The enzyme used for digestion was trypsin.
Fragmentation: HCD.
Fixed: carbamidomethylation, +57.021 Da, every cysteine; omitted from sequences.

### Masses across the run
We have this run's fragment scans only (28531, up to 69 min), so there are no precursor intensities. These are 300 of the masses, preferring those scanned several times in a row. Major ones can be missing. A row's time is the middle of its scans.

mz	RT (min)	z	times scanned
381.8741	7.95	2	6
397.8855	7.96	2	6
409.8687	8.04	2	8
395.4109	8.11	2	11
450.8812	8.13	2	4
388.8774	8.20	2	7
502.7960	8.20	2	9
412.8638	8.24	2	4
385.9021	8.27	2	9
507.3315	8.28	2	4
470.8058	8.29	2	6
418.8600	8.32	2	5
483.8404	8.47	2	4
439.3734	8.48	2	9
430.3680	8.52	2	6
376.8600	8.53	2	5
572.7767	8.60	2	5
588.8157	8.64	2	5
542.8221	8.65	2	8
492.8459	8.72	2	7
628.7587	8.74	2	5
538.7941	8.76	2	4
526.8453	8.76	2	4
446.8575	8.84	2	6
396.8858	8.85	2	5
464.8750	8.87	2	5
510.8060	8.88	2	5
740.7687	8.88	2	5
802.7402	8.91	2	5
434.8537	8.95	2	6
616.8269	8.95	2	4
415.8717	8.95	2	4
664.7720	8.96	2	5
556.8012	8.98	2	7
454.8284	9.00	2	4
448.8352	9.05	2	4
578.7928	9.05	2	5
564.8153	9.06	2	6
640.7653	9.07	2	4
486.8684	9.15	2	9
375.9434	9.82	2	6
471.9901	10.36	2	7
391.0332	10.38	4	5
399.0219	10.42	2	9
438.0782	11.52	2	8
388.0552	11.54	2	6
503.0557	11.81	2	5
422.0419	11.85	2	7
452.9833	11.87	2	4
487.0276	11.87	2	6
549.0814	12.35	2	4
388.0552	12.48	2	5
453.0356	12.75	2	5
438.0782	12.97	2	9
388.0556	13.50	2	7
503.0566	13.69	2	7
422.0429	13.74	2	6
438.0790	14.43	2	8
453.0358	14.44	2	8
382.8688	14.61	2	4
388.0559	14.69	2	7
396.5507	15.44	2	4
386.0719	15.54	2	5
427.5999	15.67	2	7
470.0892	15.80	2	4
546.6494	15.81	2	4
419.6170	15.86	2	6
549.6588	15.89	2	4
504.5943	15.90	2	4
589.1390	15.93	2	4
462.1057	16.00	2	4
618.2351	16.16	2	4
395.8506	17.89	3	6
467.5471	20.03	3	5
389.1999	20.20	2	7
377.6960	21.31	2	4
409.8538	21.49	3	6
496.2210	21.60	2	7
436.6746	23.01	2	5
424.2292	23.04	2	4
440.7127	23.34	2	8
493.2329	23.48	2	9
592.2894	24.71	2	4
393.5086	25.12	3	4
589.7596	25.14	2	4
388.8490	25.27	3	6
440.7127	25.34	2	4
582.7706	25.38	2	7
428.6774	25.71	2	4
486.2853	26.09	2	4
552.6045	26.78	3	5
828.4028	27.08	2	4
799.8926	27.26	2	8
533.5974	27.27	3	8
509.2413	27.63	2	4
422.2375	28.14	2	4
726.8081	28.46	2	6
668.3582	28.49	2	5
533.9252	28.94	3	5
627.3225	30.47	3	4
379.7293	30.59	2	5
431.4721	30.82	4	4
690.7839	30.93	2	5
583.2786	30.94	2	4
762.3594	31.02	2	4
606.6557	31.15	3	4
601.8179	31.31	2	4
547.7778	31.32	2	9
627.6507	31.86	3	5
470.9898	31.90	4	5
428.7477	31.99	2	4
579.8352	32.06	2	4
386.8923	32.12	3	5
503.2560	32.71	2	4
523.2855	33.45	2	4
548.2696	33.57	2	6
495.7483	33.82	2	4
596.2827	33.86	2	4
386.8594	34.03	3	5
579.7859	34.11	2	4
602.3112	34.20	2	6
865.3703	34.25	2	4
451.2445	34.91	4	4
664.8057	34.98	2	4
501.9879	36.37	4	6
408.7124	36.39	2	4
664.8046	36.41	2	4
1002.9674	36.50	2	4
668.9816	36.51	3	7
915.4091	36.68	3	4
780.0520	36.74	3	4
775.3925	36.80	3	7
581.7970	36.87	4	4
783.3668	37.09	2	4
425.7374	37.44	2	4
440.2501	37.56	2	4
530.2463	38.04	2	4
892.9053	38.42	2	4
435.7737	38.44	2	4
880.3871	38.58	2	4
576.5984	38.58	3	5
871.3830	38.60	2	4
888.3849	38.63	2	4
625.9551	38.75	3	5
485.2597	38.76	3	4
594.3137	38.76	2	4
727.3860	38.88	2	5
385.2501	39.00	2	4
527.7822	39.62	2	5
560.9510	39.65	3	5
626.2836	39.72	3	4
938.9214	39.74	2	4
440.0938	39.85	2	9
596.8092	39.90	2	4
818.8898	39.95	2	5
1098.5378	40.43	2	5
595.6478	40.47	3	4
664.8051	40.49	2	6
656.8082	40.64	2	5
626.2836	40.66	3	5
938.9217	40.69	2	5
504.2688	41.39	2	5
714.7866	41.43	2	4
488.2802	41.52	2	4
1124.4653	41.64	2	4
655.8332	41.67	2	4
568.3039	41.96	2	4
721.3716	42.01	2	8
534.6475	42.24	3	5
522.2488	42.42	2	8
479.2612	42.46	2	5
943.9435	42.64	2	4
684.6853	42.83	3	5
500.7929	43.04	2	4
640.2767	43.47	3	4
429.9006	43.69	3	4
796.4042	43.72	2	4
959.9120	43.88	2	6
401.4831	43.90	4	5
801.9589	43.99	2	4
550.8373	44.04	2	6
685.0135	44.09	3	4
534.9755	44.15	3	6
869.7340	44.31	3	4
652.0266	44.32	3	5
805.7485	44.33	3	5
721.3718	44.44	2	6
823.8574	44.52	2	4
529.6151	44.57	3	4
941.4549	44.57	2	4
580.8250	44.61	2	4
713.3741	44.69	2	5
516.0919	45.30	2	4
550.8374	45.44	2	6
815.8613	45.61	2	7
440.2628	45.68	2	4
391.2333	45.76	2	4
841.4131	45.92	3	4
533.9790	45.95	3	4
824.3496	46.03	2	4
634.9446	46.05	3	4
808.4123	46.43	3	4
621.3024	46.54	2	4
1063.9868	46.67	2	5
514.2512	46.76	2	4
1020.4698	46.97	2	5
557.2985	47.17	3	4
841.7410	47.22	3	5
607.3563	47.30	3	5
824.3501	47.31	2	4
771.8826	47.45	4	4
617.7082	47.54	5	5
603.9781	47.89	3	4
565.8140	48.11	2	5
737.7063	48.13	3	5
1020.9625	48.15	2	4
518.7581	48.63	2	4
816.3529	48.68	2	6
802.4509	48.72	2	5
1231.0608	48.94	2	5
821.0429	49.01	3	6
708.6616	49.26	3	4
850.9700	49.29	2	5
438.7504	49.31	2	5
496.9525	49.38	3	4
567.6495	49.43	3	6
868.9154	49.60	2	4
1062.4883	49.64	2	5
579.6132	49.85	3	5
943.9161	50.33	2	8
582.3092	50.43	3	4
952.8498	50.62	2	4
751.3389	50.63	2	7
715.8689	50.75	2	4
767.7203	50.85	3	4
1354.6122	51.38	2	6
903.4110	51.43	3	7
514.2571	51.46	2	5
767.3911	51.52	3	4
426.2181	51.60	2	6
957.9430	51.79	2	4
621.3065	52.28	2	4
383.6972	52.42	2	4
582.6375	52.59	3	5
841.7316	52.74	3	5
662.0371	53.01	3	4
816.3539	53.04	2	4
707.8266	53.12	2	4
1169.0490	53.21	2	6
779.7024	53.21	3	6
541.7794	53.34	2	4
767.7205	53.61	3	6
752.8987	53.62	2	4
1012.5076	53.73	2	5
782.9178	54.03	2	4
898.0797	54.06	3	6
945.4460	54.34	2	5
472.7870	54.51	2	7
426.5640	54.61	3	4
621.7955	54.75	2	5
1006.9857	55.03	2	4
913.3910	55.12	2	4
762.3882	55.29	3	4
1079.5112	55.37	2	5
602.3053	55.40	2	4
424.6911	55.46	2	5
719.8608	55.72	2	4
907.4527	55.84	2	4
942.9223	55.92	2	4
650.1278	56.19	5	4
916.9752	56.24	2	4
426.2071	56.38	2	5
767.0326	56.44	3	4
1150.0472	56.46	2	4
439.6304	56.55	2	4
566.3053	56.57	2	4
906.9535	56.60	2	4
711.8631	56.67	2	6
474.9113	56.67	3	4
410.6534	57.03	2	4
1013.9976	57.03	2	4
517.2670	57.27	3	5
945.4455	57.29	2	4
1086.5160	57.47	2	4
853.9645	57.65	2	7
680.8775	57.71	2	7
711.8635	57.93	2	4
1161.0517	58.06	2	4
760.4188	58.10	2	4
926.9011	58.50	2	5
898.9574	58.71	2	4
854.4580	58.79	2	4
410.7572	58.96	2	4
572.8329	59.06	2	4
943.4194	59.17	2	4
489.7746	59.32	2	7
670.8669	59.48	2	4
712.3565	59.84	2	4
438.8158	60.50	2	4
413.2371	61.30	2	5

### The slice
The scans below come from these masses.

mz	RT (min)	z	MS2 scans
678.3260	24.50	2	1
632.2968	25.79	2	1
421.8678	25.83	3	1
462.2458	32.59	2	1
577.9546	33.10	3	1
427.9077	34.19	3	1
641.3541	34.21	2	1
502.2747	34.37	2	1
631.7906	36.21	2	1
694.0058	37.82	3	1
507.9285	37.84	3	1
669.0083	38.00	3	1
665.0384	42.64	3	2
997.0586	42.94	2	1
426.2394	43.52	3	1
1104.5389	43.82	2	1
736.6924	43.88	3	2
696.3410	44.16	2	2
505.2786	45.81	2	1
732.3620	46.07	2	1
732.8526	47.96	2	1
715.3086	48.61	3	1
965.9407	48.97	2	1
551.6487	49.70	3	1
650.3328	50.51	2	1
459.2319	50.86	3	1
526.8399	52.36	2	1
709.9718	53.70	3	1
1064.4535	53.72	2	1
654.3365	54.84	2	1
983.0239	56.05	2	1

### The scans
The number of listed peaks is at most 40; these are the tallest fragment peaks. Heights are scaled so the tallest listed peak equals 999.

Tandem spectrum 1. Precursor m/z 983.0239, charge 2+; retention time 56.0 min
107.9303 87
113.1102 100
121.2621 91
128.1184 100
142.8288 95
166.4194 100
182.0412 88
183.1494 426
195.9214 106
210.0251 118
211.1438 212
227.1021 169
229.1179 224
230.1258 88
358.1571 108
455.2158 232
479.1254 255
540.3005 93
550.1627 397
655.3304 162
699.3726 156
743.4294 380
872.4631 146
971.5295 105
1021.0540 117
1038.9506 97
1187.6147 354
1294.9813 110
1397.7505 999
Matched peaks: 743.4294 is y7, 872.4631 is y8, 971.5295 is y9, 1187.6147 is y11, 1397.7505 is y13, 699.3726 is y13++, 229.1179 is b2, 358.1571 is b3, 455.2158 is b4, 183.1494 is int PI-CO, 211.1438 is int PI, 227.1021 is int EP, 655.3304 is int PLSEVE
Assignment: LDEPIPLSEVEPASEIVK
Reliability: medium, 65%
Could also be: LDEPIPISEVEPASEIVK, very low, 25%

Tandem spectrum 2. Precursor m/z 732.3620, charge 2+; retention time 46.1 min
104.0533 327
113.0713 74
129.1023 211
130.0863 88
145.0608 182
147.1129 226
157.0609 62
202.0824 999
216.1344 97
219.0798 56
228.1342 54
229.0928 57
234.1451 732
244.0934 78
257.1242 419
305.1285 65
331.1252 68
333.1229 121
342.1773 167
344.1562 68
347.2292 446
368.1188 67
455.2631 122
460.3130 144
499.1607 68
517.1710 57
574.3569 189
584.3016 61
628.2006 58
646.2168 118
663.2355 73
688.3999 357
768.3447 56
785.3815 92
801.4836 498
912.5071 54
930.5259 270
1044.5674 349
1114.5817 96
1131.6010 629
Matched peaks: 147.1129 is y1, 234.1451 is y2, 347.2292 is y3, 460.3130 is y4, 574.3569 is y5, 688.3999 is y6, 801.4836 is y7, 930.5259 is y8, 1044.5674 is y9, 1131.6010 is y10, 145.0608 is b2, 202.0824 is b3, 333.1229 is b4, 663.2355 is b7, 129.1023 is y1-H2O, 130.0863 is y1-NH3, 216.1344 is y2-H2O, 912.5071 is y8-H2O, 1114.5817 is y10-NH3, 517.1710 is b6-NH3, 646.2168 is b7-NH3, 305.1285 is a4, 219.0798 is int MS, 228.1342 is int LN, 229.0928 is int NN, 244.0934 is int NE, 331.1252 is int SNE, 342.1773 is int LNN, 455.2631 is int LNNI, 104.0533 is M immonium
Assignment: SGGMSNELNNIISK
Reliability: high, 99%
Could also be: none

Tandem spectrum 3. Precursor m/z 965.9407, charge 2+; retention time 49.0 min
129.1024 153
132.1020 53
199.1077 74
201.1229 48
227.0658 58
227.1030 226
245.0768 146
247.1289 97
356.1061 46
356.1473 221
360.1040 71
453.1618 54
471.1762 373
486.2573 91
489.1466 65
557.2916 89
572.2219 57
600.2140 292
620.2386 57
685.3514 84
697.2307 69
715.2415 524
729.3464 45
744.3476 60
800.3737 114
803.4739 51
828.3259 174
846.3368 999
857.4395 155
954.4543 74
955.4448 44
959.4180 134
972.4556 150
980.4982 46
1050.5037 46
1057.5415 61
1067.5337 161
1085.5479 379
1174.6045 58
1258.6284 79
Matched peaks: 132.1020 is y1, 247.1289 is y2, 620.2386 is y5, 846.3368 is y7, 959.4180 is y8, 486.2573 is b4, 557.2916 is b5, 685.3514 is b6, 800.3737 is b7, 972.4556 is b9, 1085.5479 is b10, 828.3259 is y7-H2O, 954.4543 is b9-H2O, 955.4448 is b9-NH3, 1067.5337 is b10-H2O, 201.1229 is a2, 199.1077 is int PE-CO, 227.0658 is int ED-H2O, 227.1030 is int PE, 245.0768 is int ED, 356.1473 is int PEE, 360.1040 is int DED, 489.1466 is int EDED, 600.2140 is int PEEDE, 715.2415 is int PEEDED
Assignment: DLKEAQDTALPEEDEDL
Reliability: high, 99%
Could also be: none

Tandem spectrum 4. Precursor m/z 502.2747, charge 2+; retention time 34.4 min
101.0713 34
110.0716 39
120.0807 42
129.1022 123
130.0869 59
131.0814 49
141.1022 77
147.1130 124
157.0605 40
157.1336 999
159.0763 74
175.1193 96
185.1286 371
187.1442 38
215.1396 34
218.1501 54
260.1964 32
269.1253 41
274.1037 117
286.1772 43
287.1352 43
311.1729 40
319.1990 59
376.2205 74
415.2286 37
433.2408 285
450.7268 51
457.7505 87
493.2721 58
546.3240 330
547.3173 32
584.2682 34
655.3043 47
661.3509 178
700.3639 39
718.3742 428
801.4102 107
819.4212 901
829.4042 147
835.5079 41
Matched peaks: 147.1130 is y1, 218.1501 is y2, 319.1990 is y3, 376.2205 is y4, 433.2408 is y5, 546.3240 is y6, 661.3509 is y7, 718.3742 is y8, 819.4212 is y9, 185.1286 is b2, 286.1772 is b3, 129.1022 is y1-H2O, 130.0869 is y1-NH3, 415.2286 is y5-H2O, 700.3639 is y8-H2O, 801.4102 is y9-H2O, 457.7505 is y10-H2O++, 157.1336 is a2, 493.2721 is prec-H2O++, 131.0814 is int TG-CO, 159.0763 is int TG, 187.1442 is int LT-CO, 215.1396 is int LT, 274.1037 is int TGD, 287.1352 is int GGTA
Assignment: ALTGDLGGTAK
Reliability: high, 99%
Could also be: none

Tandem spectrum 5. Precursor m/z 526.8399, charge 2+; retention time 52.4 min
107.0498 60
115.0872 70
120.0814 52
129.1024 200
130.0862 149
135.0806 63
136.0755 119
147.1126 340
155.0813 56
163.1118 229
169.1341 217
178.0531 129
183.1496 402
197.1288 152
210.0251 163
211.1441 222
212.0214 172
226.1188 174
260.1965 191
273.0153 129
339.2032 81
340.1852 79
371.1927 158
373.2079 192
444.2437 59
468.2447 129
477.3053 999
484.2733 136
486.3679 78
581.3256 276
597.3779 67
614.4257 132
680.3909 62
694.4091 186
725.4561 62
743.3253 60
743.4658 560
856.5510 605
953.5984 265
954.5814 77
Matched peaks: 147.1126 is y1, 260.1965 is y2, 486.3679 is y4, 614.4257 is y5, 743.4658 is y6, 856.5510 is y7, 953.5984 is y8, 477.3053 is y8++, 197.1288 is b2, 680.3909 is b6, 129.1024 is y1-H2O, 130.0862 is y1-NH3, 725.4561 is y6-H2O, 169.1341 is a2, 183.1496 is int PL-CO, 211.1441 is int PL, 340.1852 is int PLE, 371.1927 is int LEQ, 468.2447 is int PLEQ, 484.2733 is int LEQL, 581.3256 is int PLEQL, 694.4091 is int PLEQLI
Assignment: VPLEQLILK
Reliability: high, 99%
Could also be: none

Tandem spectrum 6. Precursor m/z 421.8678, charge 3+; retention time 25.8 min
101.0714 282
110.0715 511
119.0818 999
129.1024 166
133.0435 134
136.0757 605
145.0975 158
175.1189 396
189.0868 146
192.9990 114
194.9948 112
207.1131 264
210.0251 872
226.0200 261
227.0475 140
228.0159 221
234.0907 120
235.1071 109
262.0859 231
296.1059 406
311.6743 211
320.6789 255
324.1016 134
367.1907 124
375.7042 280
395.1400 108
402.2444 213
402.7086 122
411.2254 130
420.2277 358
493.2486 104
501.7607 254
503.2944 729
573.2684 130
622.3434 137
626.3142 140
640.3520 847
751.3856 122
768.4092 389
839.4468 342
Matched peaks: 175.1189 is y1, 402.2444 is y3, 503.2944 is y4, 640.3520 is y5, 320.6789 is y5++, 768.4092 is y6, 839.4468 is y7, 420.2277 is y7++, 501.7607 is y8++, 262.0859 is b2, 622.3434 is y5-H2O, 311.6743 is y5-H2O++, 751.3856 is y6-NH3, 375.7042 is y6-H2O++, 411.2254 is y7-H2O++, 493.2486 is y8-NH3++, 573.2684 is y9-NH3++, 234.0907 is a2, 207.1131 is int YA-CO, 235.1071 is int YA, 296.1059 is int CY-CO, 324.1016 is int CY, 395.1400 is int CYA, 101.0714 is Q immonium, 110.0715 is H immonium, 133.0435 is C(cam) immonium, 136.0757 is Y immonium
Assignment: TCYAQHTQVR
Reliability: high, 99%
Could also be: none

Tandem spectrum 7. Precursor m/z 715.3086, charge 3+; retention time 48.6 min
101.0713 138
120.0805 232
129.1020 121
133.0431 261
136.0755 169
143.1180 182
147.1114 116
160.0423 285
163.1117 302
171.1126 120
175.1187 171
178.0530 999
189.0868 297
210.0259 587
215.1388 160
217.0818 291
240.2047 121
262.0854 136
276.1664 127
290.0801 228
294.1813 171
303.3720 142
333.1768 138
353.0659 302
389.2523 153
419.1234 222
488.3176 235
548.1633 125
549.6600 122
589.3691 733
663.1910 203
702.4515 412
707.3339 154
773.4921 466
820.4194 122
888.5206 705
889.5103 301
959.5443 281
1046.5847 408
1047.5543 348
Matched peaks: 175.1187 is y1, 276.1664 is y2, 389.2523 is y3, 488.3176 is y4, 589.3691 is y5, 702.4515 is y6, 773.4921 is y7, 888.5206 is y8, 959.5443 is y9, 1046.5847 is y10, 290.0801 is b2, 419.1234 is b3, 548.1633 is b4, 663.1910 is b5, 133.0431 is a1, 262.0854 is a2, 215.1388 is int LT, 101.0713 is Q immonium
Assignment: CEEEDCQM(ox)SADALTVLTR
Reliability: fairly high, 90%
Could also be: none

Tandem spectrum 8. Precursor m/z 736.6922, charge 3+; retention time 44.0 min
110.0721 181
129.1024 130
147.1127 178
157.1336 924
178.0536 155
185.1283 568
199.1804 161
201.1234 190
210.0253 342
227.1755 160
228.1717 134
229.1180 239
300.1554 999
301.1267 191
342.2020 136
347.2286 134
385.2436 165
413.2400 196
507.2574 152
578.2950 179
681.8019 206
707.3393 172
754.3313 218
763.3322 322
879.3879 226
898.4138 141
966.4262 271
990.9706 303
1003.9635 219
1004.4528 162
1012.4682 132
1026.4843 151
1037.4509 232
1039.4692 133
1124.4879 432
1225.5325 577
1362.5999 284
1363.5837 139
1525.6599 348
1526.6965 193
Matched peaks: 147.1127 is y1, 347.2286 is y3, 507.2574 is y4, 578.2950 is y5, 707.3393 is y6, 879.3879 is y8, 966.4262 is y9, 1037.4509 is y10, 1124.4879 is y11, 1225.5325 is y12, 1362.5999 is y13, 681.8019 is y13++, 1525.6599 is y14, 763.3322 is y14++, 898.4138 is y16++, 1012.4682 is y18++, 185.1283 is b2, 300.1554 is b3, 413.2400 is b4, 129.1024 is y1-H2O, 754.3313 is y14-H2O++, 1003.9635 is y18-NH3++, 1039.4692 is y19-NH3++, 157.1336 is a2, 385.2436 is a4, 199.1804 is int LL-CO, 201.1234 is int SL, 227.1755 is int LL, 229.1180 is int DL, 301.1267 is int YH, 342.2020 is int DLL, 110.0721 is H immonium
Assignment: LADLLR(cit)YHTSASGDEACSLK
Reliability: fairly high, 90%
Could also be: none

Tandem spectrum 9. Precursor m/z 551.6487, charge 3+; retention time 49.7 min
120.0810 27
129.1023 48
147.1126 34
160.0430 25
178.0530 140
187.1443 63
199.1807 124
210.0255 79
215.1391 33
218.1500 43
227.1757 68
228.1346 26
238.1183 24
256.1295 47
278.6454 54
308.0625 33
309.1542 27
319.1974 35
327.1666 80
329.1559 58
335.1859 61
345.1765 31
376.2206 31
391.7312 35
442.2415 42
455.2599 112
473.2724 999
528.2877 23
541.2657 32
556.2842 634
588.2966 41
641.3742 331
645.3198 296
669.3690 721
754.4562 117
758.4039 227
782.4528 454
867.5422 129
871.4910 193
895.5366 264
Matched peaks: 147.1126 is y1, 218.1500 is y2, 319.1974 is y3, 376.2206 is y4, 473.2724 is y5, 588.2966 is y6, 645.3198 is y7, 758.4039 is y8, 871.4910 is y9, 329.1559 is b3, 442.2415 is b4, 556.2842 is b5, 278.6454 is b5++, 669.3690 is b6, 335.1859 is b6++, 782.4528 is b7, 391.7312 is b7++, 895.5366 is b8, 129.1023 is y1-H2O, 455.2599 is y5-H2O, 228.1346 is y5-H2O++, 528.2877 is a5, 641.3742 is a6, 754.4562 is a7, 867.5422 is a8, 199.1807 is int IL-CO, 227.1757 is int IL, 238.1183 is int PGT-H2O, 256.1295 is int PGT, 327.1666 is int PGTA
Assignment: RGDINILLLGDPGTAK
Reliability: high, 99%
Could also be: none

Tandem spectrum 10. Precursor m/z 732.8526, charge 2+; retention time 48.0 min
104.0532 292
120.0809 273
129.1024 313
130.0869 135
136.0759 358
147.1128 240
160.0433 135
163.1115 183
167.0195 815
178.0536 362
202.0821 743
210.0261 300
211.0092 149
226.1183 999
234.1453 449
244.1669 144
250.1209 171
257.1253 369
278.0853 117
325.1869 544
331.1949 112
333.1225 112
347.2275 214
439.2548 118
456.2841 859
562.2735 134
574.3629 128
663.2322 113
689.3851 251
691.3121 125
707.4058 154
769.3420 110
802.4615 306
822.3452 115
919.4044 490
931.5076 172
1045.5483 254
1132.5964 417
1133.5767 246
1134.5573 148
Relative to scan 2, the neutral mass is about 0.98 Da heavier. Shared peaks include scan 2's b3, b4, b7, y1, y2, y3 and y5. Moved by the same mass: scan 2's y6 to 689.3851, y7 to 802.4615, y8 to 931.5076, y9 to 1045.5483, y10 to 1132.5964.
Matched peaks: 147.1128 is y1, 234.1453 is y2, 347.2275 is y3, 574.3629 is y5, 689.3851 is y6, 802.4615 is y7, 931.5076 is y8, 1045.5483 is y9, 1132.5964 is y10, 202.0821 is b3, 333.1225 is b4, 663.2322 is b7, 129.1024 is y1-H2O, 130.0869 is y1-NH3, 104.0532 is M immonium
Assignment: SGGMSNELN(deam)NIISK
Reliability: fairly high, 90%
Could also be: SGGMSNELNN(deam)IISK, very low, 10%

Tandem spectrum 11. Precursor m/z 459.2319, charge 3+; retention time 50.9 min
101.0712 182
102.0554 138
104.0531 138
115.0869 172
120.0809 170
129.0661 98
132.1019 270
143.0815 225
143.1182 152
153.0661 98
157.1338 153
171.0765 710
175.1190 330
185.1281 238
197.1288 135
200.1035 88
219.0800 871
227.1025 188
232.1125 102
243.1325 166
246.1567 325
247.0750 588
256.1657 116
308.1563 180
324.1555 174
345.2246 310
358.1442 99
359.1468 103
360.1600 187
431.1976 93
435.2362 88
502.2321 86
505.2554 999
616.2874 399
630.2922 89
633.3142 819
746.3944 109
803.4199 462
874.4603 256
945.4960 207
Matched peaks: 175.1190 is y1, 246.1567 is y2, 345.2246 is y3, 505.2554 is y4, 633.3142 is y5, 746.3944 is y6, 803.4199 is y7, 874.4603 is y8, 945.4960 is y9, 247.0750 is b2, 360.1600 is b3, 431.1976 is b4, 502.2321 is b5, 630.2922 is b7, 616.2874 is y5-NH3, 219.0800 is a2, 115.0869 is int AA-CO, 129.0661 is int AG, 143.0815 is int AA, 157.1338 is int LA-CO, 185.1281 is int LA, 200.1035 is int AAG, 256.1657 is int LAA, 101.0712 is Q immonium, 104.0531 is M immonium
Assignment: DMLAAAGLQCVAR
Reliability: high, 99%
Could also be: none

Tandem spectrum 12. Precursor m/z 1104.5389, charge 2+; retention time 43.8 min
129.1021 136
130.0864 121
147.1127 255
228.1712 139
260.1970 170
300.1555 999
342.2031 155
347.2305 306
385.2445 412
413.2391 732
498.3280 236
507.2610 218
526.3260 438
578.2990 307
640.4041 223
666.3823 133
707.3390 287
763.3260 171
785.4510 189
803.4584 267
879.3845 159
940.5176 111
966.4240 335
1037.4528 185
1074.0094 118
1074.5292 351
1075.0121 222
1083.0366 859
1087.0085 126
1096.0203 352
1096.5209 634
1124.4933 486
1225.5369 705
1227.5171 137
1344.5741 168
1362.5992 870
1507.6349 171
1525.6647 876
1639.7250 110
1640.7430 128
Matched peaks: 147.1127 is y1, 260.1970 is y2, 347.2305 is y3, 507.2610 is y4, 578.2990 is y5, 707.3390 is y6, 879.3845 is y8, 966.4240 is y9, 1037.4528 is y10, 1124.4933 is y11, 1225.5369 is y12, 1362.5992 is y13, 1525.6647 is y14, 763.3260 is y14++, 300.1555 is b3, 413.2391 is b4, 526.3260 is b5, 129.1021 is y1-H2O, 130.0864 is y1-NH3, 1344.5741 is y13-H2O, 1507.6349 is y14-H2O, 385.2445 is a4, 498.3280 is a5, 342.2031 is int DLL
Assignment: LADLLRYHTSASGDEACSLK with an M+1 precursor
Reliability: high, 99%
Could also be: none

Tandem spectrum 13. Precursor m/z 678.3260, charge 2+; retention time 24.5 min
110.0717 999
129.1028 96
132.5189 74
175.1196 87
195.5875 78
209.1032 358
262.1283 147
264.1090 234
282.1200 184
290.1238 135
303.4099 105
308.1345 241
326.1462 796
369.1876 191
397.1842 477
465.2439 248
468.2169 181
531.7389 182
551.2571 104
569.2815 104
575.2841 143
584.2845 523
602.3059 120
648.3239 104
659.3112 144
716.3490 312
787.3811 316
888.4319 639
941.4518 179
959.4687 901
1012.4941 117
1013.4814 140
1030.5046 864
Matched peaks: 465.2439 is y5, 602.3059 is y6, 716.3490 is y8, 787.3811 is y9, 888.4319 is y10, 959.4687 is y11, 1030.5046 is y12, 584.2845 is y13++, 326.1462 is b3, 397.1842 is b4, 468.2169 is b5, 531.7389 is b13++, 129.1028 is y1-H2O, 941.4518 is y11-H2O, 1012.4941 is y12-H2O, 1013.4814 is y12-NH3, 575.2841 is y13-H2O++, 308.1345 is b3-H2O, 551.2571 is b6-H2O, 369.1876 is a4, 209.1032 is int HA, 110.0717 is H immonium
Assignment: STHAATAGGHGGGFK
Reliability: high, 99%
Could also be: none

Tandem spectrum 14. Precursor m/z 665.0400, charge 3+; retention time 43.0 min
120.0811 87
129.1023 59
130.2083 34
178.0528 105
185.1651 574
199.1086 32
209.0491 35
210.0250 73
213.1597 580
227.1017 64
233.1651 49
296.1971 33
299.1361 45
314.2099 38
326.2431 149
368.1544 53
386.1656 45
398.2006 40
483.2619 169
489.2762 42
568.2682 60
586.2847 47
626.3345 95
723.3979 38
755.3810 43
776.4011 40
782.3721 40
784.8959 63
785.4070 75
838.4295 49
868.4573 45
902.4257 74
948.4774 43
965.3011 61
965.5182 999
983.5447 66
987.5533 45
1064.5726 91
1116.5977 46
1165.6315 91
Matched peaks: 489.2762 is y4, 626.3345 is y5, 755.3810 is y6, 868.4573 is y7, 965.5182 is y8, 483.2619 is y8++, 1064.5726 is y9, 1165.6315 is y10, 784.8959 is y15++, 213.1597 is b2, 326.2431 is b3, 948.4774 is y8-NH3, 776.4011 is y15-NH3++, 185.1651 is a2
Assignment: IVLVTSGGTTVPLEHNTVR
Reliability: high, 99%
Could also be: none

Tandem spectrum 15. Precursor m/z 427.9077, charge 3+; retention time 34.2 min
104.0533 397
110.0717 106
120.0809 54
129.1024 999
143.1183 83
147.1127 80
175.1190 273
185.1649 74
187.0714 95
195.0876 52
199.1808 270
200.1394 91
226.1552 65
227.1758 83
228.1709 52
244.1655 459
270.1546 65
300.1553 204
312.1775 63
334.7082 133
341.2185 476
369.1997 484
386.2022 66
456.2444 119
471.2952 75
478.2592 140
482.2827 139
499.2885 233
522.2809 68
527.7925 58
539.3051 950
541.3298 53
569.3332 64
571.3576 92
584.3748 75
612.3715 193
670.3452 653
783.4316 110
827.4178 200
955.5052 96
Matched peaks: 175.1190 is y1, 312.1775 is y2, 369.1997 is y3, 482.2827 is y4, 539.3051 is y5, 270.1546 is y5++, 670.3452 is y6, 783.4316 is y7, 200.1394 is b2, 386.2022 is b4, 499.2885 is b5, 612.3715 is b6, 522.2809 is y5-NH3, 120.0809 is b3-H2O++, 471.2952 is a5, 584.3748 is a6, 187.0714 is int GE, 195.0876 is int GH, 300.1553 is int GEL, 104.0533 is M immonium, 110.0717 is H immonium
Assignment: AKGELIMGIGHR
Reliability: high, 98%
Could also be: none
Apparently also in the isolation window: IIVKEEVEPPK, charge 3, m/z 427.59; its peaks: 147.1127 is y1, 227.1758 is b2, 244.1655 is y2, 341.2185 is y3, 569.3332 is y5, 827.4178 is y7, 955.5052 is y8

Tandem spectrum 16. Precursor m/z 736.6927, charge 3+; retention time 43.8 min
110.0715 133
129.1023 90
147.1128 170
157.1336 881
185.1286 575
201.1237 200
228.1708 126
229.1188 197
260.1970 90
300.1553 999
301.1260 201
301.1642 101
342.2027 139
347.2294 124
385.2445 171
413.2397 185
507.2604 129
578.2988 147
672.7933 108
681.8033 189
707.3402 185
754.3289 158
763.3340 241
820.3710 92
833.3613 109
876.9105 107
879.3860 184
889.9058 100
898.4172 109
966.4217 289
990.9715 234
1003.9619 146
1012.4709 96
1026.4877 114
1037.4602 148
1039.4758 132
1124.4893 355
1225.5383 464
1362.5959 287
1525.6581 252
The same precursor as scan 8 and at about the same time. Recurring here: that scan's y11, y12, y13, y13++, y14, y14++, y16++ and y18++.
Matched peaks: 147.1128 is y1, 260.1970 is y2, 347.2294 is y3, 507.2604 is y4, 578.2988 is y5, 707.3402 is y6, 879.3860 is y8, 966.4217 is y9, 1037.4602 is y10, 1124.4893 is y11, 1225.5383 is y12, 1362.5959 is y13, 681.8033 is y13++, 1525.6581 is y14, 763.3340 is y14++, 898.4172 is y16++, 1012.4709 is y18++, 185.1286 is b2, 300.1553 is b3, 413.2397 is b4, 129.1023 is y1-H2O, 672.7933 is y13-H2O++, 754.3289 is y14-H2O++, 833.3613 is y15-NH3++, 889.9058 is y16-NH3++, 1003.9619 is y18-NH3++, 1039.4758 is y19-NH3++, 157.1336 is a2, 385.2445 is a4, 201.1237 is int SL, 229.1188 is int DL, 342.2027 is int DLL, 110.0715 is H immonium
Assignment: LADLLR(cit)YHTSASGDEACSLK
Reliability: fairly high, 90%
Could also be: none

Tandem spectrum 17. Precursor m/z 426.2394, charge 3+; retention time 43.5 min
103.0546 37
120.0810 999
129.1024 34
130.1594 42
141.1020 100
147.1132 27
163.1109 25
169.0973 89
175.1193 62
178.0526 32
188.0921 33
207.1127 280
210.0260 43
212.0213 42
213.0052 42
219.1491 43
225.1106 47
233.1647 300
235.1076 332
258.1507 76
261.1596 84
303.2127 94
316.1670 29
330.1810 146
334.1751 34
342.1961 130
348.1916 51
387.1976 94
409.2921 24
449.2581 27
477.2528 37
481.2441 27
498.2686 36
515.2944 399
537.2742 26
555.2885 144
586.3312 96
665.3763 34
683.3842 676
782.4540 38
Matched peaks: 147.1132 is y1, 303.2127 is y2, 515.2944 is y4, 258.1507 is y4++, 586.3312 is y5, 683.3842 is y6, 342.1961 is y6++, 782.4540 is y7, 261.1596 is b2, 348.1916 is b3, 129.1024 is y1-H2O, 498.2686 is y4-NH3, 665.3763 is y6-H2O, 330.1810 is b3-H2O, 477.2528 is b4-H2O, 233.1647 is a2, 141.1020 is int PA-CO, 169.0973 is int PA, 207.1127 is int SF-CO, 235.1076 is int SF, 316.1670 is int SFV-H2O, 334.1751 is int SFV, 120.0810 is F immonium
Assignment: FLSFVPAPDRK
Reliability: high, 99%
Could also be: none

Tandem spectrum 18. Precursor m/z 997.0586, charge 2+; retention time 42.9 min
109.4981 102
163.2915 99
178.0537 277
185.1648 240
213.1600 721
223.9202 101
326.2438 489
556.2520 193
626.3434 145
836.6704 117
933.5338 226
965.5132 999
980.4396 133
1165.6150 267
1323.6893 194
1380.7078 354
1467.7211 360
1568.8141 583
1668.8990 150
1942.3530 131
Same neutral mass as scan 14, at another charge and at about the same time. Recurring here: scan 14's b2, b3, y5, y8 and y10.
Matched peaks: 626.3434 is y5, 965.5132 is y8, 1165.6150 is y10, 1323.6893 is y12, 1380.7078 is y13, 1568.8141 is y15, 213.1600 is b2, 326.2438 is b3, 185.1648 is a2
Assignment: IVLVTSGGTTVPLEHNTVR
Reliability: fairly high, 90%
Could also be: none

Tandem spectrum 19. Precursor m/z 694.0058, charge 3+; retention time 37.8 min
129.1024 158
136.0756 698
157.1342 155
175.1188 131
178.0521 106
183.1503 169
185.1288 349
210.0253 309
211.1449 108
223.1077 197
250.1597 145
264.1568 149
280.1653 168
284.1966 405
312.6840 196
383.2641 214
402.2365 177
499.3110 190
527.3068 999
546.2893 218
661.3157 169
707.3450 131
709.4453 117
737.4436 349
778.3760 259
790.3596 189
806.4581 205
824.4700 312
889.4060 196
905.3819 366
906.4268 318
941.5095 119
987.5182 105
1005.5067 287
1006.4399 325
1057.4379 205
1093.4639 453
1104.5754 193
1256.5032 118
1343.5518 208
Matched peaks: 175.1188 is y1, 546.2893 is y4, 661.3157 is y5, 790.3596 is y6, 905.3819 is y7, 1006.4399 is y8, 1093.4639 is y9, 1343.5518 is y11, 527.3068 is b4, 264.1568 is b4++, 312.6840 is b5++, 737.4436 is b6, 824.4700 is b7, 806.4581 is b7-H2O, 499.3110 is a4, 709.4453 is a6, 183.1503 is int PI-CO, 211.1449 is int PI, 136.0756 is Y immonium
Assignment: RR(cit)NVPISYSTDEDEIER
Reliability: fairly high, 85%
Could also be: R(cit)RNVPISYSTDEDEIER, very low, 15%

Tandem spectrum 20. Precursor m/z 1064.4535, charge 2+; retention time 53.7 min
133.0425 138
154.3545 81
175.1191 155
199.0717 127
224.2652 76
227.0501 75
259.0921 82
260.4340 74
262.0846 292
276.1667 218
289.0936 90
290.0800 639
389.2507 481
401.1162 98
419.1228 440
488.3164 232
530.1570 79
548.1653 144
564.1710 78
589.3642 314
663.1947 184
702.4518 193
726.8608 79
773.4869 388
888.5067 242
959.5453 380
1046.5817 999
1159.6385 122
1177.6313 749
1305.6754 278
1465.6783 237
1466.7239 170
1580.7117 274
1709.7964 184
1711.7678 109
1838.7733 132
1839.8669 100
Compared with scan 7, this peptide measures about 16.01 Da lighter. The peaks in common include that scan's y3, y4, y5, y6, y7, y8, y9 and y10.
Matched peaks: 175.1191 is y1, 276.1667 is y2, 389.2507 is y3, 488.3164 is y4, 589.3642 is y5, 702.4518 is y6, 773.4869 is y7, 888.5067 is y8, 959.5453 is y9, 1046.5817 is y10, 1177.6313 is y11, 1305.6754 is y12, 1580.7117 is y14, 1709.7964 is y15, 290.0800 is b2, 419.1228 is b3, 548.1653 is b4, 663.1947 is b5, 401.1162 is b3-H2O, 530.1570 is b4-H2O, 133.0425 is a1, 262.0846 is a2, 259.0921 is int EE, 289.0936 is int CQ
Assignment: CEEEDCQMSADALTVLTR
Reliability: high, 99%
Could also be: none

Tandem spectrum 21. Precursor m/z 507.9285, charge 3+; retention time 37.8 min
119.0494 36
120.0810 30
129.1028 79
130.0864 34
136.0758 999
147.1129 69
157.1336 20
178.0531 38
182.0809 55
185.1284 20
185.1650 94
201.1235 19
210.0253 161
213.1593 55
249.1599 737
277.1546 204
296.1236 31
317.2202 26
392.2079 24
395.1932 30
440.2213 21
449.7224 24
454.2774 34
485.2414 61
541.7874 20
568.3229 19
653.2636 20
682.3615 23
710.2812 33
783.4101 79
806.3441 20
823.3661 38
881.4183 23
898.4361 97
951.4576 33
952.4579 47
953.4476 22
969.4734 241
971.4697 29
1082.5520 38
Matched peaks: 147.1129 is y1, 317.2202 is y3, 454.2774 is y4, 568.3229 is y5, 682.3615 is y6, 783.4101 is y7, 392.2079 is y7++, 898.4361 is y8, 449.7224 is y8++, 969.4734 is y9, 485.2414 is y9++, 1082.5520 is y10, 541.7874 is y10++, 277.1546 is b2, 440.2213 is b3, 129.1028 is y1-H2O, 130.0864 is y1-NH3, 881.4183 is y8-NH3, 951.4576 is y9-H2O, 249.1599 is a2, 157.1336 is int IA-CO, 185.1284 is int IA, 136.0758 is Y immonium
Assignment: YLYIADTNNHGIK
Reliability: high, 99%
Could also be: none

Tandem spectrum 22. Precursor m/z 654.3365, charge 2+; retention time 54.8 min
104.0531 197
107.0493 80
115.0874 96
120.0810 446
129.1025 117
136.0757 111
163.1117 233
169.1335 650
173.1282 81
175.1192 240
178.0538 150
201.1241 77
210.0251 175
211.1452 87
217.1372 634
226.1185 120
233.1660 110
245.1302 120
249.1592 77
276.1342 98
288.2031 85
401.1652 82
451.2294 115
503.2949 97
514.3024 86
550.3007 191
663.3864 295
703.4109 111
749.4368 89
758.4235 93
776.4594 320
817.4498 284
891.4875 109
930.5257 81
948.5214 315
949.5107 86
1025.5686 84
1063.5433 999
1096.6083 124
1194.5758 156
Matched peaks: 175.1192 is y1, 451.2294 is y3, 550.3007 is y4, 663.3864 is y5, 776.4594 is y6, 891.4875 is y7, 948.5214 is y8, 1063.5433 is y9, 1194.5758 is y10, 245.1302 is b2, 217.1372 is a2, 401.1652 is int DGDI, 104.0531 is M immonium, 120.0810 is F immonium
Assignment: LMDGDIIVFER
Reliability: high, 99%
Could also be: none

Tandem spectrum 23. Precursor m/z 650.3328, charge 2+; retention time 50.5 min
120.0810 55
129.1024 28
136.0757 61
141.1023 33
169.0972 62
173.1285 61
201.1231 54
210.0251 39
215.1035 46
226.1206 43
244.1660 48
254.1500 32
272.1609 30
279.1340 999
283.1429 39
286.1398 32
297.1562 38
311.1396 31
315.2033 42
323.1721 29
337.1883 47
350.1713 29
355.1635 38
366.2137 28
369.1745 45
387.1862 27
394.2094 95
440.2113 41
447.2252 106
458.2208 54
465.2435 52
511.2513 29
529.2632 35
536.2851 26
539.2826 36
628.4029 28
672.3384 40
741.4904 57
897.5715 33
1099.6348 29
Matched peaks: 279.1340 is y2, 350.1713 is y3, 447.2252 is y4, 672.3384 is y7, 215.1035 is b2, 286.1398 is b3, 355.1635 is b4-H2O, 539.2826 is b6-H2O, 141.1023 is int PA-CO, 169.0972 is int PA, 173.1285 is int SL-CO, 201.1231 is int SL, 226.1206 is int AGP, 254.1500 is int ASL-H2O, 272.1609 is int ASL, 297.1562 is int AAGP, 323.1721 is int GPAP, 337.1883 is int PAPA, 387.1862 is int DASL, 136.0757 is Y immonium
Assignment: VDASLAAGPAPAPY
Reliability: fairly high, 90%
Could also be: none

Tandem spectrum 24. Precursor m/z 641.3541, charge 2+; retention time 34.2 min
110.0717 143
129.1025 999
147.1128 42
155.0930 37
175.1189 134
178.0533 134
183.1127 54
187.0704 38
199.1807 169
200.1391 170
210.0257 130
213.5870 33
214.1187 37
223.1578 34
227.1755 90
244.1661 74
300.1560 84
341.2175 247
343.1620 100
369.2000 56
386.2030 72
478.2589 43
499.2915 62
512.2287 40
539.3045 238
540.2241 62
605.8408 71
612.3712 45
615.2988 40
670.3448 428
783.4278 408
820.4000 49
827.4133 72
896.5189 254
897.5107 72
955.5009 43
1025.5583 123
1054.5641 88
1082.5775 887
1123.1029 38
The same neutral mass as scan 15, at another charge and at about the same time. The peaks in common include scan 15's b4, b5, b6, y1, y3, y5, y6 and y7.
Matched peaks: 175.1189 is y1, 369.2000 is y3, 539.3045 is y5, 670.3448 is y6, 783.4278 is y7, 896.5189 is y8, 1025.5583 is y9, 1082.5775 is y10, 605.8408 is y11++, 200.1391 is b2, 386.2030 is b4, 499.2915 is b5, 612.3712 is b6, 183.1127 is b2-NH3, 187.0704 is int GE, 199.1807 is int LI-CO, 227.1755 is int LI, 300.1560 is int GEL, 110.0717 is H immonium
Assignment: AKGELIMGIGHR
Reliability: fairly high, 90%
Could also be: none

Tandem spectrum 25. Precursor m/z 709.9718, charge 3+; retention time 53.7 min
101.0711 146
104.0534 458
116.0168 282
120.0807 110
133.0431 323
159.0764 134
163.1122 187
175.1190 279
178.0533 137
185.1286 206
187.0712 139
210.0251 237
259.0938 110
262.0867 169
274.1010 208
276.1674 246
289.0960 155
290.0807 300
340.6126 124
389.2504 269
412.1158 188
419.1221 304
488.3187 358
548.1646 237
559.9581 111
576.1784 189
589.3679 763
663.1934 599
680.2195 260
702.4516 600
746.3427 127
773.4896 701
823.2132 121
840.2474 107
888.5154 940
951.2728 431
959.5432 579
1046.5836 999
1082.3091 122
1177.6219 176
Same neutral mass as scan 20, at another charge and at about the same time. Shared peaks include scan 20's y4, y5, y6, y7, y8, y9, y10 and y11.
Matched peaks: 175.1190 is y1, 276.1674 is y2, 389.2504 is y3, 488.3187 is y4, 589.3679 is y5, 702.4516 is y6, 773.4896 is y7, 888.5154 is y8, 959.5432 is y9, 1046.5836 is y10, 1177.6219 is y11, 290.0807 is b2, 419.1221 is b3, 548.1646 is b4, 663.1934 is b5, 823.2132 is b6, 951.2728 is b7, 133.0431 is a1, 262.0867 is a2, 159.0764 is int SA, 185.1286 is int AL, 187.0712 is int AD, 259.0938 is int EE, 274.1010 is int SAD, 289.0960 is int CQ, 101.0711 is Q immonium, 104.0534 is M immonium
Assignment: CEEEDCQMSADALTVLTR
Reliability: high, 99%
Could also be: none

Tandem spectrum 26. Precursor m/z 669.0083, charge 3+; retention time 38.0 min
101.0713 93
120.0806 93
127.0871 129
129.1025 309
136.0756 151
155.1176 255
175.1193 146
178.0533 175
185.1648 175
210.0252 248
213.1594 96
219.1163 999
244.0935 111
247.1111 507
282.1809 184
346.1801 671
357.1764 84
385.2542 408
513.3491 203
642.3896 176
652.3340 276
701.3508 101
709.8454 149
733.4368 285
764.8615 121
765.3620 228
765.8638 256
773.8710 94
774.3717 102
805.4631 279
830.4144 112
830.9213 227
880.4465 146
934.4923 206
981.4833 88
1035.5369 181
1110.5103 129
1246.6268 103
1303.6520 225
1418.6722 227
Matched peaks: 175.1193 is y1, 385.2542 is y3, 513.3491 is y4, 642.3896 is y5, 805.4631 is y6, 934.4923 is y7, 1035.5369 is y8, 1246.6268 is y10, 1303.6520 is y11, 652.3340 is y11++, 1418.6722 is y12, 709.8454 is y12++, 773.8710 is y13++, 830.4144 is y14++, 247.1111 is b2, 346.1801 is b3, 764.8615 is y13-H2O++, 765.3620 is y13-NH3++, 282.1809 is b3-CH4SO, 219.1163 is a2, 185.1648 is int VI-CO, 213.1594 is int VI, 244.0935 is int QD, 357.1764 is int IQD, 101.0713 is Q immonium, 136.0756 is Y immonium, 765.8638 is y13-NH3++ 13C, 774.3717 is y13++ 13C
Assignment: M(ox)VVIQDGPNTEYEKPLR
Reliability: high, 99%
Could also be: none

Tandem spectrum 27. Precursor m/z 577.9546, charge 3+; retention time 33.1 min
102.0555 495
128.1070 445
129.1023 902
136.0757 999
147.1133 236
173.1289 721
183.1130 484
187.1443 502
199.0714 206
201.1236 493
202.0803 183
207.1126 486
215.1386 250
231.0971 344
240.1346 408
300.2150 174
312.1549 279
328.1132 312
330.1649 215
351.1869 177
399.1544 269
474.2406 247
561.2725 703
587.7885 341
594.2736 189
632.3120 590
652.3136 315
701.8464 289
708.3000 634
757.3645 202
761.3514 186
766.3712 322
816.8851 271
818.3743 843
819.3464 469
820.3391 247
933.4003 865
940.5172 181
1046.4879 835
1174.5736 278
Matched peaks: 474.2406 is y4, 561.2725 is y5, 632.3120 is y6, 761.3514 is y7, 818.3743 is y8, 933.4003 is y9, 1046.4879 is y10, 1174.5736 is y11, 587.7885 is y11++, 652.3136 is y12++, 701.8464 is y13++, 766.3712 is y14++, 816.8851 is y15++, 201.1236 is b2, 330.1649 is b3, 757.3645 is y14-H2O++, 183.1130 is b2-H2O, 312.1549 is b3-H2O, 173.1289 is a2, 231.0971 is int TE, 102.0555 is E immonium
Assignment: VTEVEKLDGEASANNR
Reliability: high, 99%
Could also be: none

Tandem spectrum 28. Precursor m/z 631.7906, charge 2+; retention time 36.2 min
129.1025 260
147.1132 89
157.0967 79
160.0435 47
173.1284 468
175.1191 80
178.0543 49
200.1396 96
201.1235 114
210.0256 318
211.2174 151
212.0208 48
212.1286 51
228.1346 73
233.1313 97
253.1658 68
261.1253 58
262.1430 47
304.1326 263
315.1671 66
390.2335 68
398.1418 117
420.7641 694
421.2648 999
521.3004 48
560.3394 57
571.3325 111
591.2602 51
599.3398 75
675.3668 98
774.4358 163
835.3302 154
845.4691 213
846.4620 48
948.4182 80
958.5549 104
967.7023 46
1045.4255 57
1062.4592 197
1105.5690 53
Matched peaks: 147.1132 is y1, 591.2602 is y5, 835.3302 is y7, 948.4182 is y8, 1062.4592 is y9, 201.1235 is b2, 315.1671 is b3, 1045.4255 is b9, 129.1025 is y1-H2O, 200.1396 is y2-H2O, 173.1284 is a2
Assignment: SLNLDEEDEAK
Reliability: high, 99%
Could also be: none
Apparently also in the isolation window: GVM(ox)LAVDAVKDK, charge 2, m/z 631.34; its peaks: 157.0967 is b2, 304.1326 is b3, 390.2335 is y3, 560.3394 is y5, 675.3668 is y6, 774.4358 is y7, 845.4691 is y8, 958.5549 is y9

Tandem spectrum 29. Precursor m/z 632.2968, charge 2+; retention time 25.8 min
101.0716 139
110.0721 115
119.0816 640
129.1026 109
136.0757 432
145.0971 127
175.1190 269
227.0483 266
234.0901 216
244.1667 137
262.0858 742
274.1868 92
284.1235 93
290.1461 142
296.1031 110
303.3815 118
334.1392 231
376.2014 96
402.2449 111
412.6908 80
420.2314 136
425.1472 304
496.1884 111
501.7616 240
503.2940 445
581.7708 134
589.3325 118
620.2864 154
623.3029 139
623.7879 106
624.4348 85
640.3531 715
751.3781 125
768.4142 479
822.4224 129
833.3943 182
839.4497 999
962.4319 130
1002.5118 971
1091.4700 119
Same neutral mass as scan 6, at another charge and at about the same time. Recurring here: that scan's y1, y3, y4, y5, y6, y7, y7++ and y8++.
Matched peaks: 175.1190 is y1, 274.1868 is y2, 402.2449 is y3, 503.2940 is y4, 640.3531 is y5, 768.4142 is y6, 839.4497 is y7, 420.2314 is y7++, 1002.5118 is y8, 501.7616 is y8++, 581.7708 is y9++, 262.0858 is b2, 425.1472 is b3, 496.1884 is b4, 751.3781 is y6-NH3, 376.2014 is y6-NH3++, 822.4224 is y7-NH3, 234.0901 is a2, 623.3029 is prec-H2O++, 623.7879 is prec-NH3++, 101.0716 is Q immonium, 110.0721 is H immonium, 136.0757 is Y immonium
Assignment: TCYAQHTQVR
Reliability: high, 99%
Could also be: none

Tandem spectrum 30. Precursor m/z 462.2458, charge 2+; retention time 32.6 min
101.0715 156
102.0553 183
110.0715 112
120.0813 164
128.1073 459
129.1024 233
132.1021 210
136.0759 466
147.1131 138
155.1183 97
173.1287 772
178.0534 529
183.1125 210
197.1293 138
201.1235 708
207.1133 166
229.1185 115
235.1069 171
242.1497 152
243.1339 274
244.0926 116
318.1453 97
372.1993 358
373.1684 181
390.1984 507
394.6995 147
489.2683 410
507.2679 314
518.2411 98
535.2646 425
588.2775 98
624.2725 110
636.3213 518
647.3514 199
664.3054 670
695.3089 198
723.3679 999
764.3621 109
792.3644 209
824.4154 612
Matched peaks: 147.1131 is y1, 390.1984 is y3, 489.2683 is y4, 723.3679 is y6, 824.4154 is y7, 201.1235 is b2, 129.1024 is y1-H2O, 373.1684 is y3-NH3, 183.1125 is b2-H2O, 173.1287 is a2, 102.0553 is E immonium, 120.0813 is F immonium
Assignment: VTSFVNEK
Reliability: high, 98%
Could also be: none

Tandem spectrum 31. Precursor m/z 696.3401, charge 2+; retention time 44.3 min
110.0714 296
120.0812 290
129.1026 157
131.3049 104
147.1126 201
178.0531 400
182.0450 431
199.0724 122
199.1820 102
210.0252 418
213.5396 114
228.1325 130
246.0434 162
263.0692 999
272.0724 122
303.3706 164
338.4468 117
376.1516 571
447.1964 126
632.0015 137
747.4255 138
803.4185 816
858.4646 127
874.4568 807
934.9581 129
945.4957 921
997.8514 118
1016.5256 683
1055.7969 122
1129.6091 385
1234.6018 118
Compared with scan 11, the neutral mass is about 15.99 Da heavier. Shared peaks include scan 11's y7, y8 and y9. Shifted by that mass: that scan's b2 to 263.0692, b3 to 376.1516, b4 to 447.1964.
Matched peaks: 803.4185 is y7, 874.4568 is y8, 945.4957 is y9, 1016.5256 is y10, 1129.6091 is y11, 263.0692 is b2, 376.1516 is b3, 447.1964 is b4, 199.0724 is b2-CH4SO
Assignment: DM(ox)LAAAGLQCVAR
Reliability: fairly high, 90%
Could also be: none

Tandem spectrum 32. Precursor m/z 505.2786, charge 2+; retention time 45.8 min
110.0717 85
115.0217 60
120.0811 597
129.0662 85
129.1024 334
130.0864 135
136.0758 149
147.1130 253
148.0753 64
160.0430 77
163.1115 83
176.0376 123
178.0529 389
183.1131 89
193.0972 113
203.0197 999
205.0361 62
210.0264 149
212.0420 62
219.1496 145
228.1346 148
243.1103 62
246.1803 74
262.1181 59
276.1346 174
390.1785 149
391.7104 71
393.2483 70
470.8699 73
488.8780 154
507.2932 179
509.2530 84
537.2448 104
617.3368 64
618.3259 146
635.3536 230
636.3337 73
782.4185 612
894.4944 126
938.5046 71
Matched peaks: 147.1130 is y1, 246.1803 is y2, 393.2483 is y3, 507.2932 is y4, 635.3536 is y5, 782.4185 is y6, 391.7104 is y6++, 938.5046 is y8, 129.0662 is b2, 228.1346 is b3, 129.1024 is y1-H2O, 130.0864 is y1-NH3, 618.3259 is y5-NH3, 390.1785 is int FQN, 537.2448 is int FQNF, 120.0811 is F immonium
Assignment: AGVFQNFVK
Reliability: high, 99%
Could also be: none

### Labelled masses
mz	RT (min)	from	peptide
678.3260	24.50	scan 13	STHAATAGGHGGGFK
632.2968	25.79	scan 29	TCYAQHTQVR
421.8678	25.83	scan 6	TCYAQHTQVR
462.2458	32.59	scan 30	VTSFVNEK
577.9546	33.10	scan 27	VTEVEKLDGEASANNR
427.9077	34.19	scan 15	AKGELIMGIGHR
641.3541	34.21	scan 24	AKGELIMGIGHR
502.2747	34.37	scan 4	ALTGDLGGTAK
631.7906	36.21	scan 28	SLNLDEEDEAK
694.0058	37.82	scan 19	RR(cit)NVPISYSTDEDEIER (site uncertain)
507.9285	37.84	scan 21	YLYIADTNNHGIK
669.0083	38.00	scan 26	M(ox)VVIQDGPNTEYEKPLR
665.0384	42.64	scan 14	IVLVTSGGTTVPLEHNTVR
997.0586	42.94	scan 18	IVLVTSGGTTVPLEHNTVR
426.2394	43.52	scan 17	FLSFVPAPDRK
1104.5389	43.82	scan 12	LADLLRYHTSASGDEACSLK with an M+1 precursor
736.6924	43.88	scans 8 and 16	LADLLR(cit)YHTSASGDEACSLK
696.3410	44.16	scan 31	DM(ox)LAAAGLQCVAR
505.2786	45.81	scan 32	AGVFQNFVK
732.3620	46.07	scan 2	SGGMSNELNNIISK
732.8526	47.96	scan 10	SGGMSNELN(deam)NIISK (site uncertain)
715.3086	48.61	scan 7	CEEEDCQM(ox)SADALTVLTR
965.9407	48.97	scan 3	DLKEAQDTALPEEDEDL
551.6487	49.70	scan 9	RGDINILLLGDPGTAK
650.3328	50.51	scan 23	VDASLAAGPAPAPY
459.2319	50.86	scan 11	DMLAAAGLQCVAR
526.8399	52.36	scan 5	VPLEQLILK
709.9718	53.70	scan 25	CEEEDCQMSADALTVLTR
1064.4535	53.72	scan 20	CEEEDCQMSADALTVLTR
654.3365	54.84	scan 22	LMDGDIIVFER
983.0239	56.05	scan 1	LDEPIPLSEVEPASEIVK (I or L uncertain)